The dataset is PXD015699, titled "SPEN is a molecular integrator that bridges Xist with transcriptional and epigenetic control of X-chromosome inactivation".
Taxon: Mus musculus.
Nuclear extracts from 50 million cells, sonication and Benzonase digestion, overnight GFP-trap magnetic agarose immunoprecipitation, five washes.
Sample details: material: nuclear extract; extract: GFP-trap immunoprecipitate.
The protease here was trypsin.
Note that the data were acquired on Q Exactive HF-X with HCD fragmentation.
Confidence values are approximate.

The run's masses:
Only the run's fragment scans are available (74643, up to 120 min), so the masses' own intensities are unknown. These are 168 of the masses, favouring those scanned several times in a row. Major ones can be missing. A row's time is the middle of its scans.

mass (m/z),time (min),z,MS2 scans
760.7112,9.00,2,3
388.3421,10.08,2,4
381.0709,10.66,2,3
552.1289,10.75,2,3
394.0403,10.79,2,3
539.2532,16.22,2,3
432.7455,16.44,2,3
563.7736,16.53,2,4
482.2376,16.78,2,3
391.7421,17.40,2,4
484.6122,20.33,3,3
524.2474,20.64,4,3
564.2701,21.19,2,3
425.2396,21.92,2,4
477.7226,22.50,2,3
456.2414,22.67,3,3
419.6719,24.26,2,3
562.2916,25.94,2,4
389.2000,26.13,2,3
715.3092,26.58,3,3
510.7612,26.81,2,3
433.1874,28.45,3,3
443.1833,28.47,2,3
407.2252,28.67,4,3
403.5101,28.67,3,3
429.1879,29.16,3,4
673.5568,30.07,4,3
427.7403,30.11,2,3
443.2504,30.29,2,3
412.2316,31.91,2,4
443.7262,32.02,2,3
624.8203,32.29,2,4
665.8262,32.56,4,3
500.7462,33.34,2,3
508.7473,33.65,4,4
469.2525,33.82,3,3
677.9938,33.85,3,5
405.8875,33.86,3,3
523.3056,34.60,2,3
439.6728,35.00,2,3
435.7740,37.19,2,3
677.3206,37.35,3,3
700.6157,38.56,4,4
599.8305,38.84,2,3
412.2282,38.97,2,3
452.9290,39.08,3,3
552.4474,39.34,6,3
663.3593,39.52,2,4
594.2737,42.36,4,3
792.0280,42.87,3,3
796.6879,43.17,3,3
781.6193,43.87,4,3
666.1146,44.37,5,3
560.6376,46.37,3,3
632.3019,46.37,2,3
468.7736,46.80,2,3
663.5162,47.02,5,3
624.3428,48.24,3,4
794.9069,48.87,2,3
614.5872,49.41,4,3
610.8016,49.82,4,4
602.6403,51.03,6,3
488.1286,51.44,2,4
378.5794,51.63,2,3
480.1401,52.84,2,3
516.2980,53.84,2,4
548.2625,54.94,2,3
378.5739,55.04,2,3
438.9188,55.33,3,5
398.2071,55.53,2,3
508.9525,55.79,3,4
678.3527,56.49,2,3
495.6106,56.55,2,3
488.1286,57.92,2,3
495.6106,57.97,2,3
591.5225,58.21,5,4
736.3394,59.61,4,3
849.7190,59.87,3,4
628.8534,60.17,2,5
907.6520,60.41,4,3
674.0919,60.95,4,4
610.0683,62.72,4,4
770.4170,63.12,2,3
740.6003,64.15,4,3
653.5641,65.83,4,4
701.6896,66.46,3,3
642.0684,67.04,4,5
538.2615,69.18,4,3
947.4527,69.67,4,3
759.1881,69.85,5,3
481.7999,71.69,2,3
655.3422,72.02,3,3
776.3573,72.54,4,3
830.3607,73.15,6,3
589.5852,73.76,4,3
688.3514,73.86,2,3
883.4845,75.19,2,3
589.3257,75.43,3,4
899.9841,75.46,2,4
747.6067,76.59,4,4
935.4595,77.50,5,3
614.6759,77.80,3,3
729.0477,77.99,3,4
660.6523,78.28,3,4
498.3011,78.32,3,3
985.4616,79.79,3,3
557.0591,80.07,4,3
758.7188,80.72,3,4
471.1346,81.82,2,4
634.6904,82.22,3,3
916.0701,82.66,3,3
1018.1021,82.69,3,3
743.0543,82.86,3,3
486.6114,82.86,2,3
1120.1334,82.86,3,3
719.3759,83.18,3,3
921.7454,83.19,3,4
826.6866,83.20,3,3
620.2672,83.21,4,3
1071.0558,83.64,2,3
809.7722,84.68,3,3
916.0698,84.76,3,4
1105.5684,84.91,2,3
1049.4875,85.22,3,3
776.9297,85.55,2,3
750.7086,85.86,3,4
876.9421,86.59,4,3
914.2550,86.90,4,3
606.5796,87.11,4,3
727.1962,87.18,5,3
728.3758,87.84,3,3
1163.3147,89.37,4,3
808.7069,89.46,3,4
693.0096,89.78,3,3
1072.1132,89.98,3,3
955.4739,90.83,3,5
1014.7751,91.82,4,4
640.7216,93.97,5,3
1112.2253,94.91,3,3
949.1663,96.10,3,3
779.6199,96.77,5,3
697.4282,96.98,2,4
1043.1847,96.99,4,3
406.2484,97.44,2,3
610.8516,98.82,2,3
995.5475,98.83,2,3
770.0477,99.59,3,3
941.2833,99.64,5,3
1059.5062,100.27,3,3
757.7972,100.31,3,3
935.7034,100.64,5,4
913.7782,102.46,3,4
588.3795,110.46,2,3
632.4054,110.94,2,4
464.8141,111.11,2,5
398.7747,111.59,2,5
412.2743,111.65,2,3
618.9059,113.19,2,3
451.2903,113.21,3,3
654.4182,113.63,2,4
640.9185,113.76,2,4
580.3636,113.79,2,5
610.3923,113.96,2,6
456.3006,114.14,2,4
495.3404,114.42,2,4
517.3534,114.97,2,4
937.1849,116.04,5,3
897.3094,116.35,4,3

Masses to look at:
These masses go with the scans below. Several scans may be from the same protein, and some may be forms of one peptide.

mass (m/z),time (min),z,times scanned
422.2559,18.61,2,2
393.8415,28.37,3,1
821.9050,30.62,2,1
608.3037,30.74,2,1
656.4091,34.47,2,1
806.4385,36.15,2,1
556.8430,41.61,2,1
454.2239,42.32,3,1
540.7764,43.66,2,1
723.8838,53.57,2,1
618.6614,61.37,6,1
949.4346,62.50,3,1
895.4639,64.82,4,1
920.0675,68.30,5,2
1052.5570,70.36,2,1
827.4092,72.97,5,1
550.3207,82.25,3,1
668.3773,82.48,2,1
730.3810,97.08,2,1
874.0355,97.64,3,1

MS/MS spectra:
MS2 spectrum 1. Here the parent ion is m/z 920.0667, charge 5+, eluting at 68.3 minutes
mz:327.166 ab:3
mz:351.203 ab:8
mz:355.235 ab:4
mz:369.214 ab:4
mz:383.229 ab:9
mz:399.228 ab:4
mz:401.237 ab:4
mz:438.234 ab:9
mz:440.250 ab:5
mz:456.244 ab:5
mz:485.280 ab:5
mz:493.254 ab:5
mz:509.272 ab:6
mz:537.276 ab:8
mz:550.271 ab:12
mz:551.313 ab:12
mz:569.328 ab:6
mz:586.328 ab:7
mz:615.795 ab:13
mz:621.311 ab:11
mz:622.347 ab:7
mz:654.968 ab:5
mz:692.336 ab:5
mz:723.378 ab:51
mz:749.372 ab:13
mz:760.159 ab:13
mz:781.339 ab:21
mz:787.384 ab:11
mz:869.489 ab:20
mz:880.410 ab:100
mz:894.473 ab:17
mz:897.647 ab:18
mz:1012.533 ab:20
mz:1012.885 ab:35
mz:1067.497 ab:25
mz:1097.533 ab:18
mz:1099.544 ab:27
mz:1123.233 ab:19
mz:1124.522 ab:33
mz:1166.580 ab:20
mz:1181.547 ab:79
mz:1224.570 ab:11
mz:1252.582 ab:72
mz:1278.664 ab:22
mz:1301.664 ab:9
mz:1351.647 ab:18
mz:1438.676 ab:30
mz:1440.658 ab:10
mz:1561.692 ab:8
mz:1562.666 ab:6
Top hit: IPPRGSDGPSHESEDFPRPLVTLPGRQPQQRPWWTGWFGK [low]
Protein: Splicing factor 1 (Sf1, Q64213), if the peptide is right
Peak identities: 723.378 = b7, 1067.497 = y8, 781.339 = b15++, 1012.533 = y25+++, 615.795 = b12++, 351.203 = y3, 537.276 = y4, 1561.692 = b15

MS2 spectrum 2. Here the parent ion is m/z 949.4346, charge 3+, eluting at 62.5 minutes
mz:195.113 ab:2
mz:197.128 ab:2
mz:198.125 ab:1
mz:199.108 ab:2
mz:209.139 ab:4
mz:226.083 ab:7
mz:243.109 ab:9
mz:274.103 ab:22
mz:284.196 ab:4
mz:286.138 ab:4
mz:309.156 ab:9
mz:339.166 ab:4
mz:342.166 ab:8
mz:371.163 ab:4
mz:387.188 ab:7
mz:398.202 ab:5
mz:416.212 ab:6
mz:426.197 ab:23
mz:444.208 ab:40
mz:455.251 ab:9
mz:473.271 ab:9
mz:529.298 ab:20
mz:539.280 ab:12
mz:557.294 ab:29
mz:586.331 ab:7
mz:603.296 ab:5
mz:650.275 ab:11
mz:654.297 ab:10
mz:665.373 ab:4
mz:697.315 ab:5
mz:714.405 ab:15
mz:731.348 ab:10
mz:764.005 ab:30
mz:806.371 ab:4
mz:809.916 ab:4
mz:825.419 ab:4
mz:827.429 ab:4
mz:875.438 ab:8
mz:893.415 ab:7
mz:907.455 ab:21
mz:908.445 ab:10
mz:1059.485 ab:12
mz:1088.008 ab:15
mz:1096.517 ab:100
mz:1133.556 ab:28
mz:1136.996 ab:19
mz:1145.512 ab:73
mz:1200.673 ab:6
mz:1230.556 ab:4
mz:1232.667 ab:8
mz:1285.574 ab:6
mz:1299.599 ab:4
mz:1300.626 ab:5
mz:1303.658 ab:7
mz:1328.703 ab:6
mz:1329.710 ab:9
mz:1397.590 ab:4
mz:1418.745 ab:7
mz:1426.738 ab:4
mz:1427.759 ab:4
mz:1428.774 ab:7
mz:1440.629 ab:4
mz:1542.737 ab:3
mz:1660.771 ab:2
Top hit: TGDLGIPPNPEDRSPS[+79.9663]PEPIYNSEGK [low]; TGDLGIPPNPEDRS[+79.9663]PSPEPIYNSEGK [very low]
The peaks do not settle the modification site.
Protein: Splicing factor 1 (Sf1, Q64213)
Peak identities (first sequence): 1096.517 = y20-H3PO4++, 1145.512 = y20++, 444.208 = b5, 557.294 = b6, 1133.556 = y10, 426.197 = b5-H2O, 274.103 = b3, 907.455 = y8, 529.298 = a6, 1136.996 = y20-NH3++, 539.280 = b6-H2O, 650.275 = internal PPNPED, 309.156 = internal PPN, 387.188 = b4, 416.212 = a5, 697.315 = y6, 1397.590 = y12, 284.196 = internal LGI, 1230.556 = y22++, 286.138 = internal GDL, 1542.737 = y14-H3PO4, 195.113 = internal PP

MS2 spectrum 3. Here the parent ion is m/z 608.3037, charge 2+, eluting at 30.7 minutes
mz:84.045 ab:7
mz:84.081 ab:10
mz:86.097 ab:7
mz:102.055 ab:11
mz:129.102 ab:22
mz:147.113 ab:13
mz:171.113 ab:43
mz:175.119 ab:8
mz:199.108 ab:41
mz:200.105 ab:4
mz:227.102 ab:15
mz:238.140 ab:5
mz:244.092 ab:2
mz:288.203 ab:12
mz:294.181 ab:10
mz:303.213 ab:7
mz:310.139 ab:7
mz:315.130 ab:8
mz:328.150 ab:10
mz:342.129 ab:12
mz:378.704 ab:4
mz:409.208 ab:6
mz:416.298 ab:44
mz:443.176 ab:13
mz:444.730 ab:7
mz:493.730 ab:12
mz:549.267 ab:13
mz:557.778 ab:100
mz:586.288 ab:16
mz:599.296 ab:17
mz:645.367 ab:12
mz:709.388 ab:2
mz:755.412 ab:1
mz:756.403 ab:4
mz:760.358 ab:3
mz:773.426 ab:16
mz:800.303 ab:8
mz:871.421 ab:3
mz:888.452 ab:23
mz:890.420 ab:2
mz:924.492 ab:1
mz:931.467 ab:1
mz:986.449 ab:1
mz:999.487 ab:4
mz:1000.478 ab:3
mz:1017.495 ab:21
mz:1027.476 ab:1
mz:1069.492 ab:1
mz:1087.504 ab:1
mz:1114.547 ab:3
Top hit: TPEDQNDLRK [high]
Protein: Splicing factor 1 (Sf1, Q64213)
Peak identities: 557.778 = y9++, 416.298 = y3, 171.113 = a2, 199.108 = b2, 888.452 = y7, 129.102 = y1-H2O, 1017.495 = y8, 599.296 = parent-H2O++, 773.426 = y6, 227.102 = internal PE, 443.176 = b4, 549.267 = y9-NH3++, 147.113 = y1, 645.367 = y5, 342.129 = internal PED, 102.055 = E immonium, 328.150 = b3, 84.081 = K-NH3 immonium, 800.303 = b7, 84.045 = E-H2O immonium, 310.139 = b3-H2O, 86.097 = L/I immonium, 303.213 = y2, 444.730 = y7++, 378.704 = y6-NH3++, 999.487 = y8-H2O, 756.403 = y6-NH3, 1114.547 = y9, 871.421 = y7-NH3, 244.092 = internal DQ, 755.412 = y6-H2O, 1069.492 = b9

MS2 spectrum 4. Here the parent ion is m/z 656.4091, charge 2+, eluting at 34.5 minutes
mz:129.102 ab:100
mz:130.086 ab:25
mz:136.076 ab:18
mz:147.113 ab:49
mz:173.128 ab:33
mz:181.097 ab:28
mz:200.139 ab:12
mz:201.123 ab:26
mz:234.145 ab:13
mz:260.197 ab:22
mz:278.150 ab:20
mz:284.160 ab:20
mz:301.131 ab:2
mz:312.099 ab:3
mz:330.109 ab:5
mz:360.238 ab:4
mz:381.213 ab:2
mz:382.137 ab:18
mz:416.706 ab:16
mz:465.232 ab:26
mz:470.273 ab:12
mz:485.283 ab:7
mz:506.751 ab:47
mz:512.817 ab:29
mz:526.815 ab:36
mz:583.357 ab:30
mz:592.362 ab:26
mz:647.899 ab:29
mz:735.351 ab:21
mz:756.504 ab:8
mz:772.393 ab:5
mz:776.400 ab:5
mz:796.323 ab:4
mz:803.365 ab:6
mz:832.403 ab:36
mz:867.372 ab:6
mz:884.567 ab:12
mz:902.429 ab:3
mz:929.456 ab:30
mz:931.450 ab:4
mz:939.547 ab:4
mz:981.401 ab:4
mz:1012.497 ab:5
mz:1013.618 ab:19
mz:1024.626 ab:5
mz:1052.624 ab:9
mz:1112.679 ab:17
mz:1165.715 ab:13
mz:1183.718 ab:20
Top hit: KAVEQIRNILK [high]
Protein: Splicing factor 1 (Sf1, Q64213)
Peak identities: 129.102 = y1-H2O, 147.113 = y1, 526.815 = b9++, 583.357 = b10++, 647.899 = parent-NH3++, 592.362 = y10++, 130.086 = y1-NH3, 260.197 = y2, 1183.718 = y10, 1013.618 = y8, 1112.679 = y9, 1165.715 = b10, 200.139 = b2, 884.567 = y7, 470.273 = b8++, 1052.624 = b9, 756.504 = y6, 1024.626 = a9, 939.547 = b8

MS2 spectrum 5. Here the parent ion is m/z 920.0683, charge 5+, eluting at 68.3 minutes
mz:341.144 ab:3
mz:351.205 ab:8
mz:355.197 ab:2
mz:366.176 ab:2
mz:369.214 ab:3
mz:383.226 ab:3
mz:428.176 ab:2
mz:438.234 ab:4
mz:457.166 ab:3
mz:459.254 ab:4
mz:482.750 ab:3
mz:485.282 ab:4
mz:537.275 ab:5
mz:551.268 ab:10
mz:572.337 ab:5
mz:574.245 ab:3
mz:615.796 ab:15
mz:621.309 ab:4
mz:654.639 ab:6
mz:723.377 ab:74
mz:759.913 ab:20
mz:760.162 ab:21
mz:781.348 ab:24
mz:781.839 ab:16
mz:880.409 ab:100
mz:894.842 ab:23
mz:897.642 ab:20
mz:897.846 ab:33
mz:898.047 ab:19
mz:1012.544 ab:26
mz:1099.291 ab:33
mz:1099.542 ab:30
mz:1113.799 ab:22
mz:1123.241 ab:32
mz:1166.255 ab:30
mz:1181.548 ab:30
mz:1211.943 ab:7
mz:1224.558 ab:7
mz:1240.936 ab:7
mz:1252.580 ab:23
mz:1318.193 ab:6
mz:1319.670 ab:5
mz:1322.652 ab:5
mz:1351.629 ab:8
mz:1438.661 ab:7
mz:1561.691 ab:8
Top hit: IPPRGSDGPSHESEDFPRPLVTLPGRQPQQRPWWTGWFGK [low]
Protein: Splicing factor 1 (Sf1, Q64213), if the peptide is right
Peak identities: 723.377 = b7, 1012.544 = y25+++, 781.348 = b15++, 615.796 = b12++, 551.268 = b11++, 1561.691 = b15, 351.205 = y3, 1318.193 = y22++, 654.639 = b18+++, 537.275 = y4, 482.750 = b10++, 369.214 = internal TLPG

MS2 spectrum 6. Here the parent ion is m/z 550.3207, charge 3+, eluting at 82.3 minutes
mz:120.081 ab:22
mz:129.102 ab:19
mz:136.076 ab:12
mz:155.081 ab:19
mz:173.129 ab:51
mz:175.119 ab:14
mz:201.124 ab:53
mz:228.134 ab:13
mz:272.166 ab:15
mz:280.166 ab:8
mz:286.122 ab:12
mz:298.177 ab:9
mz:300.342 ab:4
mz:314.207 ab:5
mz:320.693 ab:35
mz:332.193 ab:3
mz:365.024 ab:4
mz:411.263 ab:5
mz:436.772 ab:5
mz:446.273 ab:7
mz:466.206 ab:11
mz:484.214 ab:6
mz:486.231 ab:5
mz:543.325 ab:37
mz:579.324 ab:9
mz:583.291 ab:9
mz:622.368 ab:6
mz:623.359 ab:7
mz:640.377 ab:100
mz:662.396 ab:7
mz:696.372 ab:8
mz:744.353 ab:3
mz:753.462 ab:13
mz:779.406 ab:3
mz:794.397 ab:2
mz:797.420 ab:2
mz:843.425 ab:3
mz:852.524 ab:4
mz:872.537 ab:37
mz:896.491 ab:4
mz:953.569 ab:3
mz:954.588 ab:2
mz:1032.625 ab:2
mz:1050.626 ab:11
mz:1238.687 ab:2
Top hit: TVIPGMPTVIPPGLTR [high]
Protein: Splicing factor 1 (Sf1, Q64213)
Peak identities: 640.377 = y6, 201.124 = b2, 173.129 = a2, 543.325 = y5, 320.693 = y6++, 155.081 = internal PG, 272.166 = y5++, 175.119 = y1, 753.462 = y7, 286.122 = internal PGM, 1050.626 = y10, 298.177 = internal PTV, 583.291 = internal PGMPTV, 696.372 = b7, 280.166 = internal PTV-H2O, 446.273 = y4, 623.359 = y6-NH3, 622.368 = y6-H2O, 411.263 = b4, 314.207 = b3, 852.524 = y8, 896.491 = b9, 953.569 = y9, 779.406 = b8-H2O, 797.420 = b8, 1238.687 = y12, 1032.625 = y10-H2O

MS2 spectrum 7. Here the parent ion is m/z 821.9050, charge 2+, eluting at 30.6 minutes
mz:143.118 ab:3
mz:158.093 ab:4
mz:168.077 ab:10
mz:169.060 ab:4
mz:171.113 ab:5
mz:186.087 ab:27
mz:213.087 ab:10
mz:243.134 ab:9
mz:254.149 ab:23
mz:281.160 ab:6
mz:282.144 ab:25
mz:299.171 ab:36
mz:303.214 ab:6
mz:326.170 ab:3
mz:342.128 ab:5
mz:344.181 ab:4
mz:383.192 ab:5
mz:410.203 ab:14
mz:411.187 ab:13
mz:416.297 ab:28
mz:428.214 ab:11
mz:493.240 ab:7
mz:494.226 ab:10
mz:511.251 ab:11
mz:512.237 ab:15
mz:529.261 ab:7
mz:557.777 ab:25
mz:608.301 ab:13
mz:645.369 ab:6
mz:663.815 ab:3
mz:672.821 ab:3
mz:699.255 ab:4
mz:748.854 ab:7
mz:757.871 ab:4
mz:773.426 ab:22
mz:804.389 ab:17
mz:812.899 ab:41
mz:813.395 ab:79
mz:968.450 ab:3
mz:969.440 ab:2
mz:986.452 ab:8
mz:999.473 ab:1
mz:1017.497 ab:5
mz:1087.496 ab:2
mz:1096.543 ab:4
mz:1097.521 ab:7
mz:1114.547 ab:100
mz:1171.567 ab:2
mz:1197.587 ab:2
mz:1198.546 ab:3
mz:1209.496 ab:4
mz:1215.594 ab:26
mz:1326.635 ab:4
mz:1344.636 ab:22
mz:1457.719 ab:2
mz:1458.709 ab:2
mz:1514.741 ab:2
Relative to scan 3, this peptide measures about 427.20 Da heavier. Recurring here: scan 3's y2, y3, y5, y6, y8, y9 and y9++.
Top hit: QGIETPEDQNDLRK [high]
Protein: Splicing factor 1 (Sf1, Q64213)
Peak identities: 1114.547 = y9, 813.395 = parent-NH3++, 812.899 = parent-H2O++, 299.171 = b3, 416.297 = y3, 186.087 = b2, 1215.594 = y10, 282.144 = b3-NH3, 557.777 = y9++, 773.426 = y6, 1344.636 = y11, 512.237 = b5-NH3, 410.203 = b4-H2O, 411.187 = b4-NH3, 608.301 = y10++, 511.251 = b5-H2O, 428.214 = b4, 168.077 = b2-H2O, 243.134 = internal IE, 748.854 = b13++, 1097.521 = y9-NH3, 529.261 = b5, 281.160 = b3-H2O, 645.369 = y5, 303.214 = y2, 342.128 = internal PED, 1017.497 = y8, 171.113 = internal GI, 1096.543 = y9-H2O, 757.871 = y13++, 1326.635 = y11-H2O, 169.060 = b2-NH3, 1209.496 = b11-H2O, 699.255 = internal PEDQND, 344.181 = internal IET, 158.093 = a2, 672.821 = y11++, 326.170 = internal IET-H2O, 663.815 = y11-H2O++, 143.118 = internal GI-CO, 1457.719 = y12, 1197.587 = y10-H2O, 1514.741 = y13

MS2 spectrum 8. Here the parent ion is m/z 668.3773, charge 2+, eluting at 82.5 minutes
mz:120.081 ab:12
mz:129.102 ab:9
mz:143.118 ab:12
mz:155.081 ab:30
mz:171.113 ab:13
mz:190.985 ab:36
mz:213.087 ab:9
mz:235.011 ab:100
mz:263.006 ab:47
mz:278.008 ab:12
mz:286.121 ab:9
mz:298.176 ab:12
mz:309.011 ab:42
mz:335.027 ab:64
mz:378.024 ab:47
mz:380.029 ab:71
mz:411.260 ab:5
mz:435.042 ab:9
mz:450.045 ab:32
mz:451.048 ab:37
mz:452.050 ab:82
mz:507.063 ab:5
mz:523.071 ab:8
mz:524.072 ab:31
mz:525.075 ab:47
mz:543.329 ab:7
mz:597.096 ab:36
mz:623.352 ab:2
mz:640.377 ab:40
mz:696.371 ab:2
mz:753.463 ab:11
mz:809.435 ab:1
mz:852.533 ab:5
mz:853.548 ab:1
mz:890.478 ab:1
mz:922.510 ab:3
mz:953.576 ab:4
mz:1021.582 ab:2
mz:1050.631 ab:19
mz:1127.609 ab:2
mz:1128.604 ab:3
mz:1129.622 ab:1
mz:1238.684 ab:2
Compared with scan 6, this peptide measures about 313.20 Da lighter. Shared peaks include that scan's y5, y6, y7, y8, y9, y10 and y12.
Top hit: PGMPTVIPPGLTR [fairly high]
Protein: Splicing factor 1 (Sf1, Q64213)
Peak identities: 640.377 = y6, 155.081 = b2, 1050.631 = y10, 753.463 = y7, 286.121 = b3, 543.329 = y5, 852.533 = y8, 953.576 = y9, 1238.684 = y12, 623.352 = y6-NH3, 696.371 = b7, 890.478 = b9

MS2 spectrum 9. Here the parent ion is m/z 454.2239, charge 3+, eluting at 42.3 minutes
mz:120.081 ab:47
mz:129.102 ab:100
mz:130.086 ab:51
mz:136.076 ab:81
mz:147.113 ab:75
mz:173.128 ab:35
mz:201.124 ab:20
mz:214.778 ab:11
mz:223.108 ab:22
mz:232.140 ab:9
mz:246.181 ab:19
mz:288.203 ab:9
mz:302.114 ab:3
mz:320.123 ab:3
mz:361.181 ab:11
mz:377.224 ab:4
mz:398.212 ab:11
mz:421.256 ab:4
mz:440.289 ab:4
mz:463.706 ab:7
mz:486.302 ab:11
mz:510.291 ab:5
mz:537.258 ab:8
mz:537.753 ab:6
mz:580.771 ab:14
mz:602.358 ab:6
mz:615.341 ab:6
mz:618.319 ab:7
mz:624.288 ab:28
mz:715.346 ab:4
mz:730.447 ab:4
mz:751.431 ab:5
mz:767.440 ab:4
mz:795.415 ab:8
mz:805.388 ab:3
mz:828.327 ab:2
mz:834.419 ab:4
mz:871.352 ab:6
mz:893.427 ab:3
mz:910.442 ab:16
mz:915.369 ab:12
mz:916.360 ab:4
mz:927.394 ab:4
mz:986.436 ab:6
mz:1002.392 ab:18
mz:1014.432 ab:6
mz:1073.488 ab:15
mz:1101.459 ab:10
Top hit: ISSYDDRFMVK [high]
Protein: Protein KHNYN (Khnyn, Q80U38)
Peak identities: 129.102 = y1-H2O, 136.076 = Y immonium, 147.113 = y1, 130.086 = y1-NH3, 120.081 = F immonium, 173.128 = a2, 624.288 = y10++, 201.124 = b2, 246.181 = y2, 910.442 = y7, 580.771 = y9++, 398.212 = y6++, 795.415 = y6, 537.258 = y8++, 377.224 = y3, 893.427 = y7-NH3

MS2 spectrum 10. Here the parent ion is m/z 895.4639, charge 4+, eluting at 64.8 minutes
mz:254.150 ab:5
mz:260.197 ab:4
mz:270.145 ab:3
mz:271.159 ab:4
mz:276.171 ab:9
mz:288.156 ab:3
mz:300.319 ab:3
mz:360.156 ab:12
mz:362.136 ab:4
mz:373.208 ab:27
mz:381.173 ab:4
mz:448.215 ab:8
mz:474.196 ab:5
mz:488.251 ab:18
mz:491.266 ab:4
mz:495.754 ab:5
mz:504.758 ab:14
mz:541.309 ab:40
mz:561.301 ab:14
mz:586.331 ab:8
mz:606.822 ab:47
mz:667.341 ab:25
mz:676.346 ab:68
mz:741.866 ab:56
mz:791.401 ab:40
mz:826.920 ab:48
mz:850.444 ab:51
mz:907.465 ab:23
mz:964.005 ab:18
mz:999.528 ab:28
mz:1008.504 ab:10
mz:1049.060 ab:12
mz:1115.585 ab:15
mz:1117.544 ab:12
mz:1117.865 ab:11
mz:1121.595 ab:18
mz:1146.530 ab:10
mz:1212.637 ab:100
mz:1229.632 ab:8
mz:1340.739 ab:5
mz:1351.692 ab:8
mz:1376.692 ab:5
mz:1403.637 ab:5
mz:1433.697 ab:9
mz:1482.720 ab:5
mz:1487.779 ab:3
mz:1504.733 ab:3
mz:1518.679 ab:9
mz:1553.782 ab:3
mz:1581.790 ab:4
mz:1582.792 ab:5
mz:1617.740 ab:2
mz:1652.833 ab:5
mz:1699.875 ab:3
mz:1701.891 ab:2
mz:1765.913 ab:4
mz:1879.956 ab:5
Top hit: LEEERHTLITEMVALNPDFKPPADYKPPATR [high]
Protein: Splicing factor 1 (Sf1, Q64213)
Peak identities: 1212.637 = y11, 676.346 = b11++, 741.866 = b12++, 850.444 = y15++, 826.920 = b14++, 606.822 = y11++, 541.309 = y5, 791.401 = b13++, 999.528 = y18++, 667.341 = b11-H2O++, 907.465 = y16++, 488.251 = internal PDFK, 964.005 = y17++, 1121.595 = b9, 1115.585 = y10, 504.758 = b8++, 561.301 = b9++, 1049.060 = y19++, 360.156 = internal EMV, 1008.504 = b8, 276.171 = internal FK, 448.215 = b7++, 1351.692 = b11, 1229.632 = y22++, 1482.720 = b12, 495.754 = b8-H2O++, 1652.833 = b14, 474.196 = internal NPDF, 1879.956 = b16, 1582.792 = b13 isotope, 1340.739 = y12, 271.159 = y5++, 362.136 = internal TEM, 1581.790 = b13, 1765.913 = b15, 1699.875 = y15, 270.145 = internal PAT

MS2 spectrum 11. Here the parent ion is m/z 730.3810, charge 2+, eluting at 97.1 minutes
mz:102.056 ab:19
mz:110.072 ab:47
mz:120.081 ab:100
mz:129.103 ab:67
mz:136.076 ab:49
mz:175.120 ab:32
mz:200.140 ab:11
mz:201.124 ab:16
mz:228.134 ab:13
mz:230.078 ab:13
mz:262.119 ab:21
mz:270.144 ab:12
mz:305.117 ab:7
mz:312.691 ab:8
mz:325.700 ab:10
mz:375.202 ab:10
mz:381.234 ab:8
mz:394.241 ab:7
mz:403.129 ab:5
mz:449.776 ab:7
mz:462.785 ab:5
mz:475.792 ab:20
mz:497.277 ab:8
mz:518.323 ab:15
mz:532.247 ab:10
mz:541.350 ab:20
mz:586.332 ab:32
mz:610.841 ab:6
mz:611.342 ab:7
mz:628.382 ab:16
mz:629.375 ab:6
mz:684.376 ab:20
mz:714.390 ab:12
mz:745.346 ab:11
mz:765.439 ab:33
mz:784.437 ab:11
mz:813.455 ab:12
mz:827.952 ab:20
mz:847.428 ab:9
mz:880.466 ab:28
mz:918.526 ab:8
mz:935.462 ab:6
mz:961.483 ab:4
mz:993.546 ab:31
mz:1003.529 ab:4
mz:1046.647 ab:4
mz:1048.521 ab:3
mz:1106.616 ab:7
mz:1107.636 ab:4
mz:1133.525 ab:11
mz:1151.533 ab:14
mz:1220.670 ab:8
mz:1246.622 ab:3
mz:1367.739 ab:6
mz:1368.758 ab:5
Top hit: unidentified
Several fragments fit a peptide of similar m/z: ESPVHTTINDGLSSLFNIIDHSPIGVR [z=4] - 175.120 = y1, 628.382 = y6, 765.439 = y7, 880.466 = y8, 993.546 = y9, 1151.533 = b11, 1220.670 = y11, 1367.739 = y12

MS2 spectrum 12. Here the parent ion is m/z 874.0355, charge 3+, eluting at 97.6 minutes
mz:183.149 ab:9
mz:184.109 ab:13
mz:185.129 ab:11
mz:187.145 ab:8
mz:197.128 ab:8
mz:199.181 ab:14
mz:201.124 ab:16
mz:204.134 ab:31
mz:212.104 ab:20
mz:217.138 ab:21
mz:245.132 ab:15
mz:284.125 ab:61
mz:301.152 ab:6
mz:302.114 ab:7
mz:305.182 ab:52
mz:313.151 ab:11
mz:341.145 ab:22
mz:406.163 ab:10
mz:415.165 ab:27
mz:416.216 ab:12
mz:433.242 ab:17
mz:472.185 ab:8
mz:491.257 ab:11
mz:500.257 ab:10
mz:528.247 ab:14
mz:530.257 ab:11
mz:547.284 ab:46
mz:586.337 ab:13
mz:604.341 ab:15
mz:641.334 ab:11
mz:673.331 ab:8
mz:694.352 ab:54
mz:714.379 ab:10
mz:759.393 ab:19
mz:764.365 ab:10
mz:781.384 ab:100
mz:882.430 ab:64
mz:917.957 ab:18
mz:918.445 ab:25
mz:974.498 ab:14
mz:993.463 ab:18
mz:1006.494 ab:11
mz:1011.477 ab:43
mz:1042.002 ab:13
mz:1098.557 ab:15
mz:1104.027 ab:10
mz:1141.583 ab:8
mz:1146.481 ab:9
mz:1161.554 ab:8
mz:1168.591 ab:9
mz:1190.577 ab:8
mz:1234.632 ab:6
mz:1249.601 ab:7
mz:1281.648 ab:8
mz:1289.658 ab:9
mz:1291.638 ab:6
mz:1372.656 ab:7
Top hit: unassigned

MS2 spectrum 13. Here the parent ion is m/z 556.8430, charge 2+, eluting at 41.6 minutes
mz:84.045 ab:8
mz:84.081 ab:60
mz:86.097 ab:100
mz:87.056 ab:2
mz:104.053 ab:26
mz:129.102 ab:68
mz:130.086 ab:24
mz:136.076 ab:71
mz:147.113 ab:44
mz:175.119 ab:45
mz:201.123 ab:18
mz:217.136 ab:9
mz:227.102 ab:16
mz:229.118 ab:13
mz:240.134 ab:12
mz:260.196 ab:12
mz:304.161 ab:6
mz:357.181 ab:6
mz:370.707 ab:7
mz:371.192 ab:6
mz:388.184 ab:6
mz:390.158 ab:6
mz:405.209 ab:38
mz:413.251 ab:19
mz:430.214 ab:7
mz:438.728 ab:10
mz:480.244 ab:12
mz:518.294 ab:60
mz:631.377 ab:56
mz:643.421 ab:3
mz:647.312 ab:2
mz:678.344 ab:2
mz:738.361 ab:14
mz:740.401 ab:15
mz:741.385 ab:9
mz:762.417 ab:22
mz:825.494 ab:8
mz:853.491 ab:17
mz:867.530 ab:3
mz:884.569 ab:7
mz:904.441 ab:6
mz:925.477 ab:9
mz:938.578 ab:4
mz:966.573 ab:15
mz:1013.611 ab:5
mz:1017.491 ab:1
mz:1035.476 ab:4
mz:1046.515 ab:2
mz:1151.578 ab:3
Against scan 4, this peptide measures about 199.13 Da lighter. The peaks in common include that scan's y1, y2, y7 and y8. Shifted by that mass, divided by the ion's charge: that scan's b8 to 740.401 (b6 here), b8++ to 370.707 (b6++ here), b9 to 853.491 (b7 here), b10 to 966.573 (b8 here).
Top hit: VEQIRNILK [high]
Protein: Splicing factor 1 (Sf1, Q64213)
Peak identities: 86.097 = L/I immonium, 129.102 = y1-H2O, 84.081 = K-NH3 immonium, 147.113 = y1, 130.086 = y1-NH3, 201.123 = a2, 853.491 = b7, 966.573 = b8, 740.401 = b6, 229.118 = b2, 260.196 = y2, 84.045 = E-H2O immonium, 825.494 = a7, 370.707 = b6++, 884.569 = y7, 371.192 = internal EQI, 357.181 = b3, 1013.611 = y8, 938.578 = a8, 643.421 = y5, 87.056 = N immonium

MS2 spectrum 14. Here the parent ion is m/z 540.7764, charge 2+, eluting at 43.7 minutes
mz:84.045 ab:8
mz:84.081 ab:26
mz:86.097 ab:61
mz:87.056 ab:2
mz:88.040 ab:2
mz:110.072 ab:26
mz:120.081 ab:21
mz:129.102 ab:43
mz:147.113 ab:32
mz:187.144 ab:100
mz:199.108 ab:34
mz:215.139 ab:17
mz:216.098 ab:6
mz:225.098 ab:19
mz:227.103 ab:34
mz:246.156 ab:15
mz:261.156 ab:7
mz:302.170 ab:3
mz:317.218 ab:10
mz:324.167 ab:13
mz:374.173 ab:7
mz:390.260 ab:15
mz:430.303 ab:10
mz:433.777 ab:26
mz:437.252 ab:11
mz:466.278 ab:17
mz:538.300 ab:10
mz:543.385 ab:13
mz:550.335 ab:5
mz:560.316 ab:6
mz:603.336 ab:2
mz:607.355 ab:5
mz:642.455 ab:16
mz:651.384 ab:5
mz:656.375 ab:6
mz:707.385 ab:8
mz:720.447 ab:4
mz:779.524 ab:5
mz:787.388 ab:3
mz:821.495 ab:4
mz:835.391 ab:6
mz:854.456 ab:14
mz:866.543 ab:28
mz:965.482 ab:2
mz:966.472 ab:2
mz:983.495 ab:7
Top hit: none found

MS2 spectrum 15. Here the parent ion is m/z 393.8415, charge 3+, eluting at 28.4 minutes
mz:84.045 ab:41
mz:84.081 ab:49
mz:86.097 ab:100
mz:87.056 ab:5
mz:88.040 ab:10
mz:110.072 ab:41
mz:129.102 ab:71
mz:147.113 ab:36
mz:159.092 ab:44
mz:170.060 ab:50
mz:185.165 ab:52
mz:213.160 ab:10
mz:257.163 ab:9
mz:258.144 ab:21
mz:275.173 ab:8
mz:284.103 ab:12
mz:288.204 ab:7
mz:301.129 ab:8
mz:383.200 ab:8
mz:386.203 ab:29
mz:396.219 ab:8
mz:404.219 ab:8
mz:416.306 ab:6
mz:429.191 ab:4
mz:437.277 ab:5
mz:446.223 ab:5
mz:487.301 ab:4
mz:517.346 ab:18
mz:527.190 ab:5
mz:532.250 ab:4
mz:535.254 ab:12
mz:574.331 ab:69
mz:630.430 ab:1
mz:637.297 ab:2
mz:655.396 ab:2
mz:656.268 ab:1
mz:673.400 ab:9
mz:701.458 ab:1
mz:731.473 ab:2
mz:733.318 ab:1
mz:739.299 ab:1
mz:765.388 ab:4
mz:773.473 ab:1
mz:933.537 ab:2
Top hit: WNQDTMEQK [high]
Protein: Splicing factor 1 (Sf1, Q64213)
Peak identities: 129.102 = y1-H2O, 84.081 = K-NH3 immonium, 159.092 = W immonium, 84.045 = E-H2O immonium, 147.113 = y1, 386.203 = y3-H2O, 258.144 = y2-NH3, 535.254 = y4, 284.103 = b2-NH3, 88.040 = D immonium, 257.163 = y2-H2O, 301.129 = b2, 275.173 = y2, 404.219 = y3, 87.056 = N immonium, 527.190 = b4-NH3, 429.191 = b3, 733.318 = y6-H2O

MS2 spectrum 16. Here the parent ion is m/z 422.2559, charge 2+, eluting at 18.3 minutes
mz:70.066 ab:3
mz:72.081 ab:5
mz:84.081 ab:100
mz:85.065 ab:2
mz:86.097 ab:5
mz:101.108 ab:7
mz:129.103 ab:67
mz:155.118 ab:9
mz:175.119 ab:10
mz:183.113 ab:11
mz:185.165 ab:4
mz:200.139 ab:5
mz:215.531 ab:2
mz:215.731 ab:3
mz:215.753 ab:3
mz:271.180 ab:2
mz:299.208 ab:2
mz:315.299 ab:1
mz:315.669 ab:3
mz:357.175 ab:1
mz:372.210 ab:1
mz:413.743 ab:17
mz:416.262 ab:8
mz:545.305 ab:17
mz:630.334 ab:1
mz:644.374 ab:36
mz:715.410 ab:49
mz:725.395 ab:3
Compared with scan 4, this peptide measures about 468.31 Da lighter. The peaks in common include that scan's b2. Moved by the same mass: that scan's y7 to 416.262 (y3 here), y8 to 545.305 (y4 here), y9 to 644.374 (y5 here), y10 to 715.410 (y6 here).
Top hit: KAVEQIR [high]
Protein: Splicing factor 1 (Sf1, Q64213) (or a close relative)
Peak identities: 84.081 = K-NH3 immonium, 715.410 = y6, 644.374 = y5, 413.743 = parent-NH3++, 545.305 = y4, 183.113 = b2-NH3, 175.119 = y1, 416.262 = y3, 101.108 = a1, 86.097 = L/I immonium, 200.139 = b2, 72.081 = V immonium, 299.208 = b3, 271.180 = y2-NH3, 357.175 = internal VEQ

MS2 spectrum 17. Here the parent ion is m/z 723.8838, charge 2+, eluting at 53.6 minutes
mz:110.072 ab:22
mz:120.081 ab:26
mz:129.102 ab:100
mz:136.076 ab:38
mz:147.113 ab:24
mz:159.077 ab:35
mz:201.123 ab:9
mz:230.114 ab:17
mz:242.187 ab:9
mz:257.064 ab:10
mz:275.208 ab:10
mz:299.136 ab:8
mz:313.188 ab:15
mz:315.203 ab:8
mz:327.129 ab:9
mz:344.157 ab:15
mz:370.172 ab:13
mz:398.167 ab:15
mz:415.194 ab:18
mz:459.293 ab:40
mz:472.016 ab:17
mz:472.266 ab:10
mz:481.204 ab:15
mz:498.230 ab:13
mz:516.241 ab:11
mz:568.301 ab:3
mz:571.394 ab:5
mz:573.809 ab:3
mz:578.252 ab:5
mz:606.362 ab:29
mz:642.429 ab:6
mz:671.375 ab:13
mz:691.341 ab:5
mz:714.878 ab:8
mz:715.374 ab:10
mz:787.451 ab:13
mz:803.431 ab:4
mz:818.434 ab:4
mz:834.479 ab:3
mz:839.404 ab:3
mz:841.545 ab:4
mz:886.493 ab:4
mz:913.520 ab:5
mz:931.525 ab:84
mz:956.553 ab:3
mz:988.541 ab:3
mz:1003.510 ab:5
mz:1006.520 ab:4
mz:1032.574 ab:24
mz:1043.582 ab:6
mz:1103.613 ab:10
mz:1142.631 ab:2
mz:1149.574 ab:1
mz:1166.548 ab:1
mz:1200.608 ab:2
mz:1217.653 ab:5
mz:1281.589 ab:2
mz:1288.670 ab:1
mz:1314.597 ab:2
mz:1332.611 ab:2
Top hit: TGANATPLDFPSKK [high]
Protein: Splicing factor 1 (Sf1, Q64213)
Peak identities: 129.102 = y1-H2O, 931.525 = y8, 459.293 = y4, 159.077 = b2, 606.362 = y5, 120.081 = F immonium, 1032.574 = y9, 147.113 = y1, 415.194 = b5, 230.114 = b3, 313.188 = internal PSK, 398.167 = b5-NH3, 344.157 = b4, 498.230 = b6-H2O, 516.241 = b6, 715.374 = parent-NH3++, 275.208 = y2, 1103.613 = y10, 327.129 = b4-NH3, 714.878 = parent-H2O++, 1217.653 = y11, 913.520 = y8-H2O, 834.479 = y7

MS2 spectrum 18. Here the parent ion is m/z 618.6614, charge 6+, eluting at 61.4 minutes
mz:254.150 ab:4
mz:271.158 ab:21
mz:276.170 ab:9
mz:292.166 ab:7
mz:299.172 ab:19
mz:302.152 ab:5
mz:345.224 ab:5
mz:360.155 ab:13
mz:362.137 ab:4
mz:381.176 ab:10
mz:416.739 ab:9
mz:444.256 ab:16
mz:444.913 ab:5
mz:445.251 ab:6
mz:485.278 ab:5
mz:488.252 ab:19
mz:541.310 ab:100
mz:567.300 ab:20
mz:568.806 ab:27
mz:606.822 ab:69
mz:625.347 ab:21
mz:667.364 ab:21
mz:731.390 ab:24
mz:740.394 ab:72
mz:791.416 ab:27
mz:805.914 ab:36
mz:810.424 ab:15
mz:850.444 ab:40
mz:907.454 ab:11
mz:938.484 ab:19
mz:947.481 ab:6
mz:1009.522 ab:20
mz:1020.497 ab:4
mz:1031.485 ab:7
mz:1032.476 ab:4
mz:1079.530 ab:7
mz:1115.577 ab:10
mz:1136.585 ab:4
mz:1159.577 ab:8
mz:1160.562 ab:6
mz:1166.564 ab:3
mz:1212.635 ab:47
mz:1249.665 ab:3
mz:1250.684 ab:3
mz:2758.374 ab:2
Compared with scan 10, the neutral mass is about 128.10 Da heavier. Shared peaks include that scan's y5, y5++, y10, y11, y11++, y15++ and y16++. Shifted by that mass, divided by the ion's charge: that scan's b8++ to 568.806 (b9++ here), b9++ to 625.347 (b10++ here), b11++ to 740.394 (b12++ here), b12++ to 805.914 (b13++ here).
Top hit: KLEEERHTLITEMVALNPDFKPPADYKPPATR [fairly high]
Protein: Splicing factor 1 (Sf1, Q64213)
Peak identities: 541.310 = y5, 740.394 = b12++, 606.822 = y11++, 1212.635 = y11, 850.444 = y15++, 805.914 = b13++, 568.806 = b9++, 731.390 = b12-H2O++, 625.347 = b10++, 667.364 = b11-NH3++, 271.158 = y5++, 567.300 = y15+++, 488.252 = internal PDFK, 299.172 = internal ALN, 444.256 = y4, 360.155 = internal EMV, 907.454 = y16++, 1115.577 = y10, 381.176 = internal PPAD, 276.170 = y2, 416.739 = y7++, 292.166 = internal YK, 302.152 = internal MVA, 362.137 = internal TEM

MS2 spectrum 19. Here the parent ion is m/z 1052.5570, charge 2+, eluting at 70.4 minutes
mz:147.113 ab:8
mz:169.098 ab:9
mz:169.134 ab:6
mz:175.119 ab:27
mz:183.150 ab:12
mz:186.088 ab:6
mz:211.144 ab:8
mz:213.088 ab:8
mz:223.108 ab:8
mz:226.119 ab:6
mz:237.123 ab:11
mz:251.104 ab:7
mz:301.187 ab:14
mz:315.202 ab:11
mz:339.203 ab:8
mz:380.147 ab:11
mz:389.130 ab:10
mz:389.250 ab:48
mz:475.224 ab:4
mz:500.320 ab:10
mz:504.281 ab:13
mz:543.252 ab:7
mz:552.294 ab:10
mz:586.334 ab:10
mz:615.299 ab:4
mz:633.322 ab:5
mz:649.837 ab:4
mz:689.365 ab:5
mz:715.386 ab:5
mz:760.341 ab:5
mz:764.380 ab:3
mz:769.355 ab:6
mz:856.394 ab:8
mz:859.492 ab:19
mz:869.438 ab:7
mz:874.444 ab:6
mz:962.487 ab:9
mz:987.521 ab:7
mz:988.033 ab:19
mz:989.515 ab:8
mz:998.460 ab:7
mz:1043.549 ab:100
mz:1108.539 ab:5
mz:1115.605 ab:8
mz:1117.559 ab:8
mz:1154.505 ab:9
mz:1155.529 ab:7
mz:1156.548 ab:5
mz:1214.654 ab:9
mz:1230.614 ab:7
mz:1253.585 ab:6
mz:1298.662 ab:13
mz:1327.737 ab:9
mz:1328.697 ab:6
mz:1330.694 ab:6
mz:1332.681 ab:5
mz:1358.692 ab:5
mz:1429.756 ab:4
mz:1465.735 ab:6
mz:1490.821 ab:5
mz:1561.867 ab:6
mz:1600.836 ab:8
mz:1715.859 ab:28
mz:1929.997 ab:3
Top hit: EQERAYIVQLQIEDLTR [high]
Protein: Splicing factor 1 (Sf1, Q64213)
Peak identities: 1043.549 = parent-H2O++, 389.250 = y3, 1715.859 = b14, 175.119 = y1, 859.492 = y14++, 988.033 = y16++, 504.281 = y4, 1214.654 = y10, 1327.737 = y11, 1115.605 = y9, 1600.836 = b13, 989.515 = b8, 1117.559 = b9, 543.252 = b4, 1561.867 = y13, 633.322 = y5, 1358.692 = b11, 1490.821 = y12, 615.299 = y5-H2O, 1929.997 = b16

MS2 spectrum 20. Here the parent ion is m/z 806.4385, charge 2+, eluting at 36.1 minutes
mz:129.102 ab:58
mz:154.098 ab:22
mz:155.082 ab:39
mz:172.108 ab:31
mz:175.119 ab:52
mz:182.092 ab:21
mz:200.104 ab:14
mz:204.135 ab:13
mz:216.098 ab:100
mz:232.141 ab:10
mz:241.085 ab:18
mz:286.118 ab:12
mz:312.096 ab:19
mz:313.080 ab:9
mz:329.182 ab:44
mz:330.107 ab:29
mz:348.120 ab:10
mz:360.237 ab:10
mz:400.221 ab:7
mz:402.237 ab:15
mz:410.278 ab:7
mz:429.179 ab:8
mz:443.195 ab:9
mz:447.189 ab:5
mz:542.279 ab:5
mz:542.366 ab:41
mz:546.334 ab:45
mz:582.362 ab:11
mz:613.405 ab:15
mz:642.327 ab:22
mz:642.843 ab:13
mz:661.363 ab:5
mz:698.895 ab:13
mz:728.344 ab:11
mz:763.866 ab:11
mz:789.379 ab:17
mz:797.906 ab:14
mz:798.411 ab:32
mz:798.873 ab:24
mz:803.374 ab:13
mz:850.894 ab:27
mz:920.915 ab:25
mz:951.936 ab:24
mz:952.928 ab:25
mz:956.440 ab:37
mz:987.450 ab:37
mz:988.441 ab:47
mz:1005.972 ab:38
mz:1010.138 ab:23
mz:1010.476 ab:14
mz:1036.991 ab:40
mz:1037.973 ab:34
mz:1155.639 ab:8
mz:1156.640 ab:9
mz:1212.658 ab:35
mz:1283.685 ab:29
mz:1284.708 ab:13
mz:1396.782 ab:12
Top hit: SQLAGGGAEEVAPLKGK [high]
Protein: Protein KHNYN (Khnyn, Q80U38)
Peak identities: 216.098 = b2, 129.102 = y1-H2O, 329.182 = b3, 542.366 = y5, 1212.658 = y13, 1283.685 = y14, 642.327 = b8, 613.405 = y6, 698.895 = y15++, 204.135 = y2, 1396.782 = y15, 1156.640 = y12 isotope, 1155.639 = y12, 400.221 = b4, 410.278 = internal APLK

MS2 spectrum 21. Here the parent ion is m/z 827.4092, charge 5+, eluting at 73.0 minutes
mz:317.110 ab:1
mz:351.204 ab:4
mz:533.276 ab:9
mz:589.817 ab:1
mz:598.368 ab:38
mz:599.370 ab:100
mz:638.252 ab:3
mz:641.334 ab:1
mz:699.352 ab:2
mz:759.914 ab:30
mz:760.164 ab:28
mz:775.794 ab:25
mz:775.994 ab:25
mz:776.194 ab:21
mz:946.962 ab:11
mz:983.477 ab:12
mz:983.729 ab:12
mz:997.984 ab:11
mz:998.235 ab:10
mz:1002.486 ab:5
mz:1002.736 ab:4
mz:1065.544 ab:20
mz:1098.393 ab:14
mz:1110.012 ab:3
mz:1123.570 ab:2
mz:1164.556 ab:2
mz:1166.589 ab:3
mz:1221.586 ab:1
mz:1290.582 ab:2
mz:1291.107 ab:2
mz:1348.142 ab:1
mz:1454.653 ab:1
Top hit: GSDGPSHESEDFPRPLVTLPGRQPQQRPWWTGWFGK [low]
Protein: Splicing factor 1 (Sf1, Q64213), if the peptide is right
Peak identities: 1098.393 = b11, 1002.486 = b19-H2O++, 351.204 = y3, 1166.589 = b22++, 638.252 = b7, 1164.556 = y9, 1221.586 = b23-H2O++, 317.110 = b4

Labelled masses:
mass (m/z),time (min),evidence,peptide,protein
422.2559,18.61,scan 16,KAVEQIR,Sf1 (or a close relative)
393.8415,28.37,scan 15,WNQDTMEQK,Sf1
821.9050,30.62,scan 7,QGIETPEDQNDLRK,Sf1
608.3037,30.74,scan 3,TPEDQNDLRK,Sf1
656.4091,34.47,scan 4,KAVEQIRNILK,Sf1
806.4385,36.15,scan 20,SQLAGGGAEEVAPLKGK,Khnyn
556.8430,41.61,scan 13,VEQIRNILK,Sf1
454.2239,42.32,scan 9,ISSYDDRFMVK,Khnyn
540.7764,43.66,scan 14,unknown,-
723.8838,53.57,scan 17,TGANATPLDFPSKK,Sf1
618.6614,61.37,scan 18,KLEEERHTLITEMVALNPDFKPPADYKPPATR,Sf1
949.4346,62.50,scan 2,TGDLGIPPNPEDRSPS[+79.9663]PEPIYNSEGK (site uncertain),Sf1
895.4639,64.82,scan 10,LEEERHTLITEMVALNPDFKPPADYKPPATR,Sf1
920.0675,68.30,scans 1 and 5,IPPRGSDGPSHESEDFPRPLVTLPGRQPQQRPWWTGWFGK (uncertain),"Sf1, if the peptide is right"
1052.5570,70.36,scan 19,EQERAYIVQLQIEDLTR,Sf1
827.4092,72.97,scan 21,GSDGPSHESEDFPRPLVTLPGRQPQQRPWWTGWFGK (uncertain),"Sf1, if the peptide is right"
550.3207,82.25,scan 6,TVIPGMPTVIPPGLTR,Sf1
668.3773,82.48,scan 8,PGMPTVIPPGLTR,Sf1
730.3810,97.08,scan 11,unknown,-
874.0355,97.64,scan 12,unknown,-

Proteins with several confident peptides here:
- Scans 2, 3, 4, 6, 7, 8, 10, 13, 15, 16, 17, 18 and 19: 13 peptides of Splicing factor 1 (Sf1, Q64213). These scans cover residues 3-16, 22-63, 67-92, 104-135 and 217-241 of its 653 residues. 1 of the peptides could also come from a close relative. Scans 1, 5 and 21 may belong here too.
- Scans 9 and 20: 2 peptides of Protein KHNYN (Khnyn, Q80U38). These scans cover residues 285-301 and 513-523 of its 671 residues.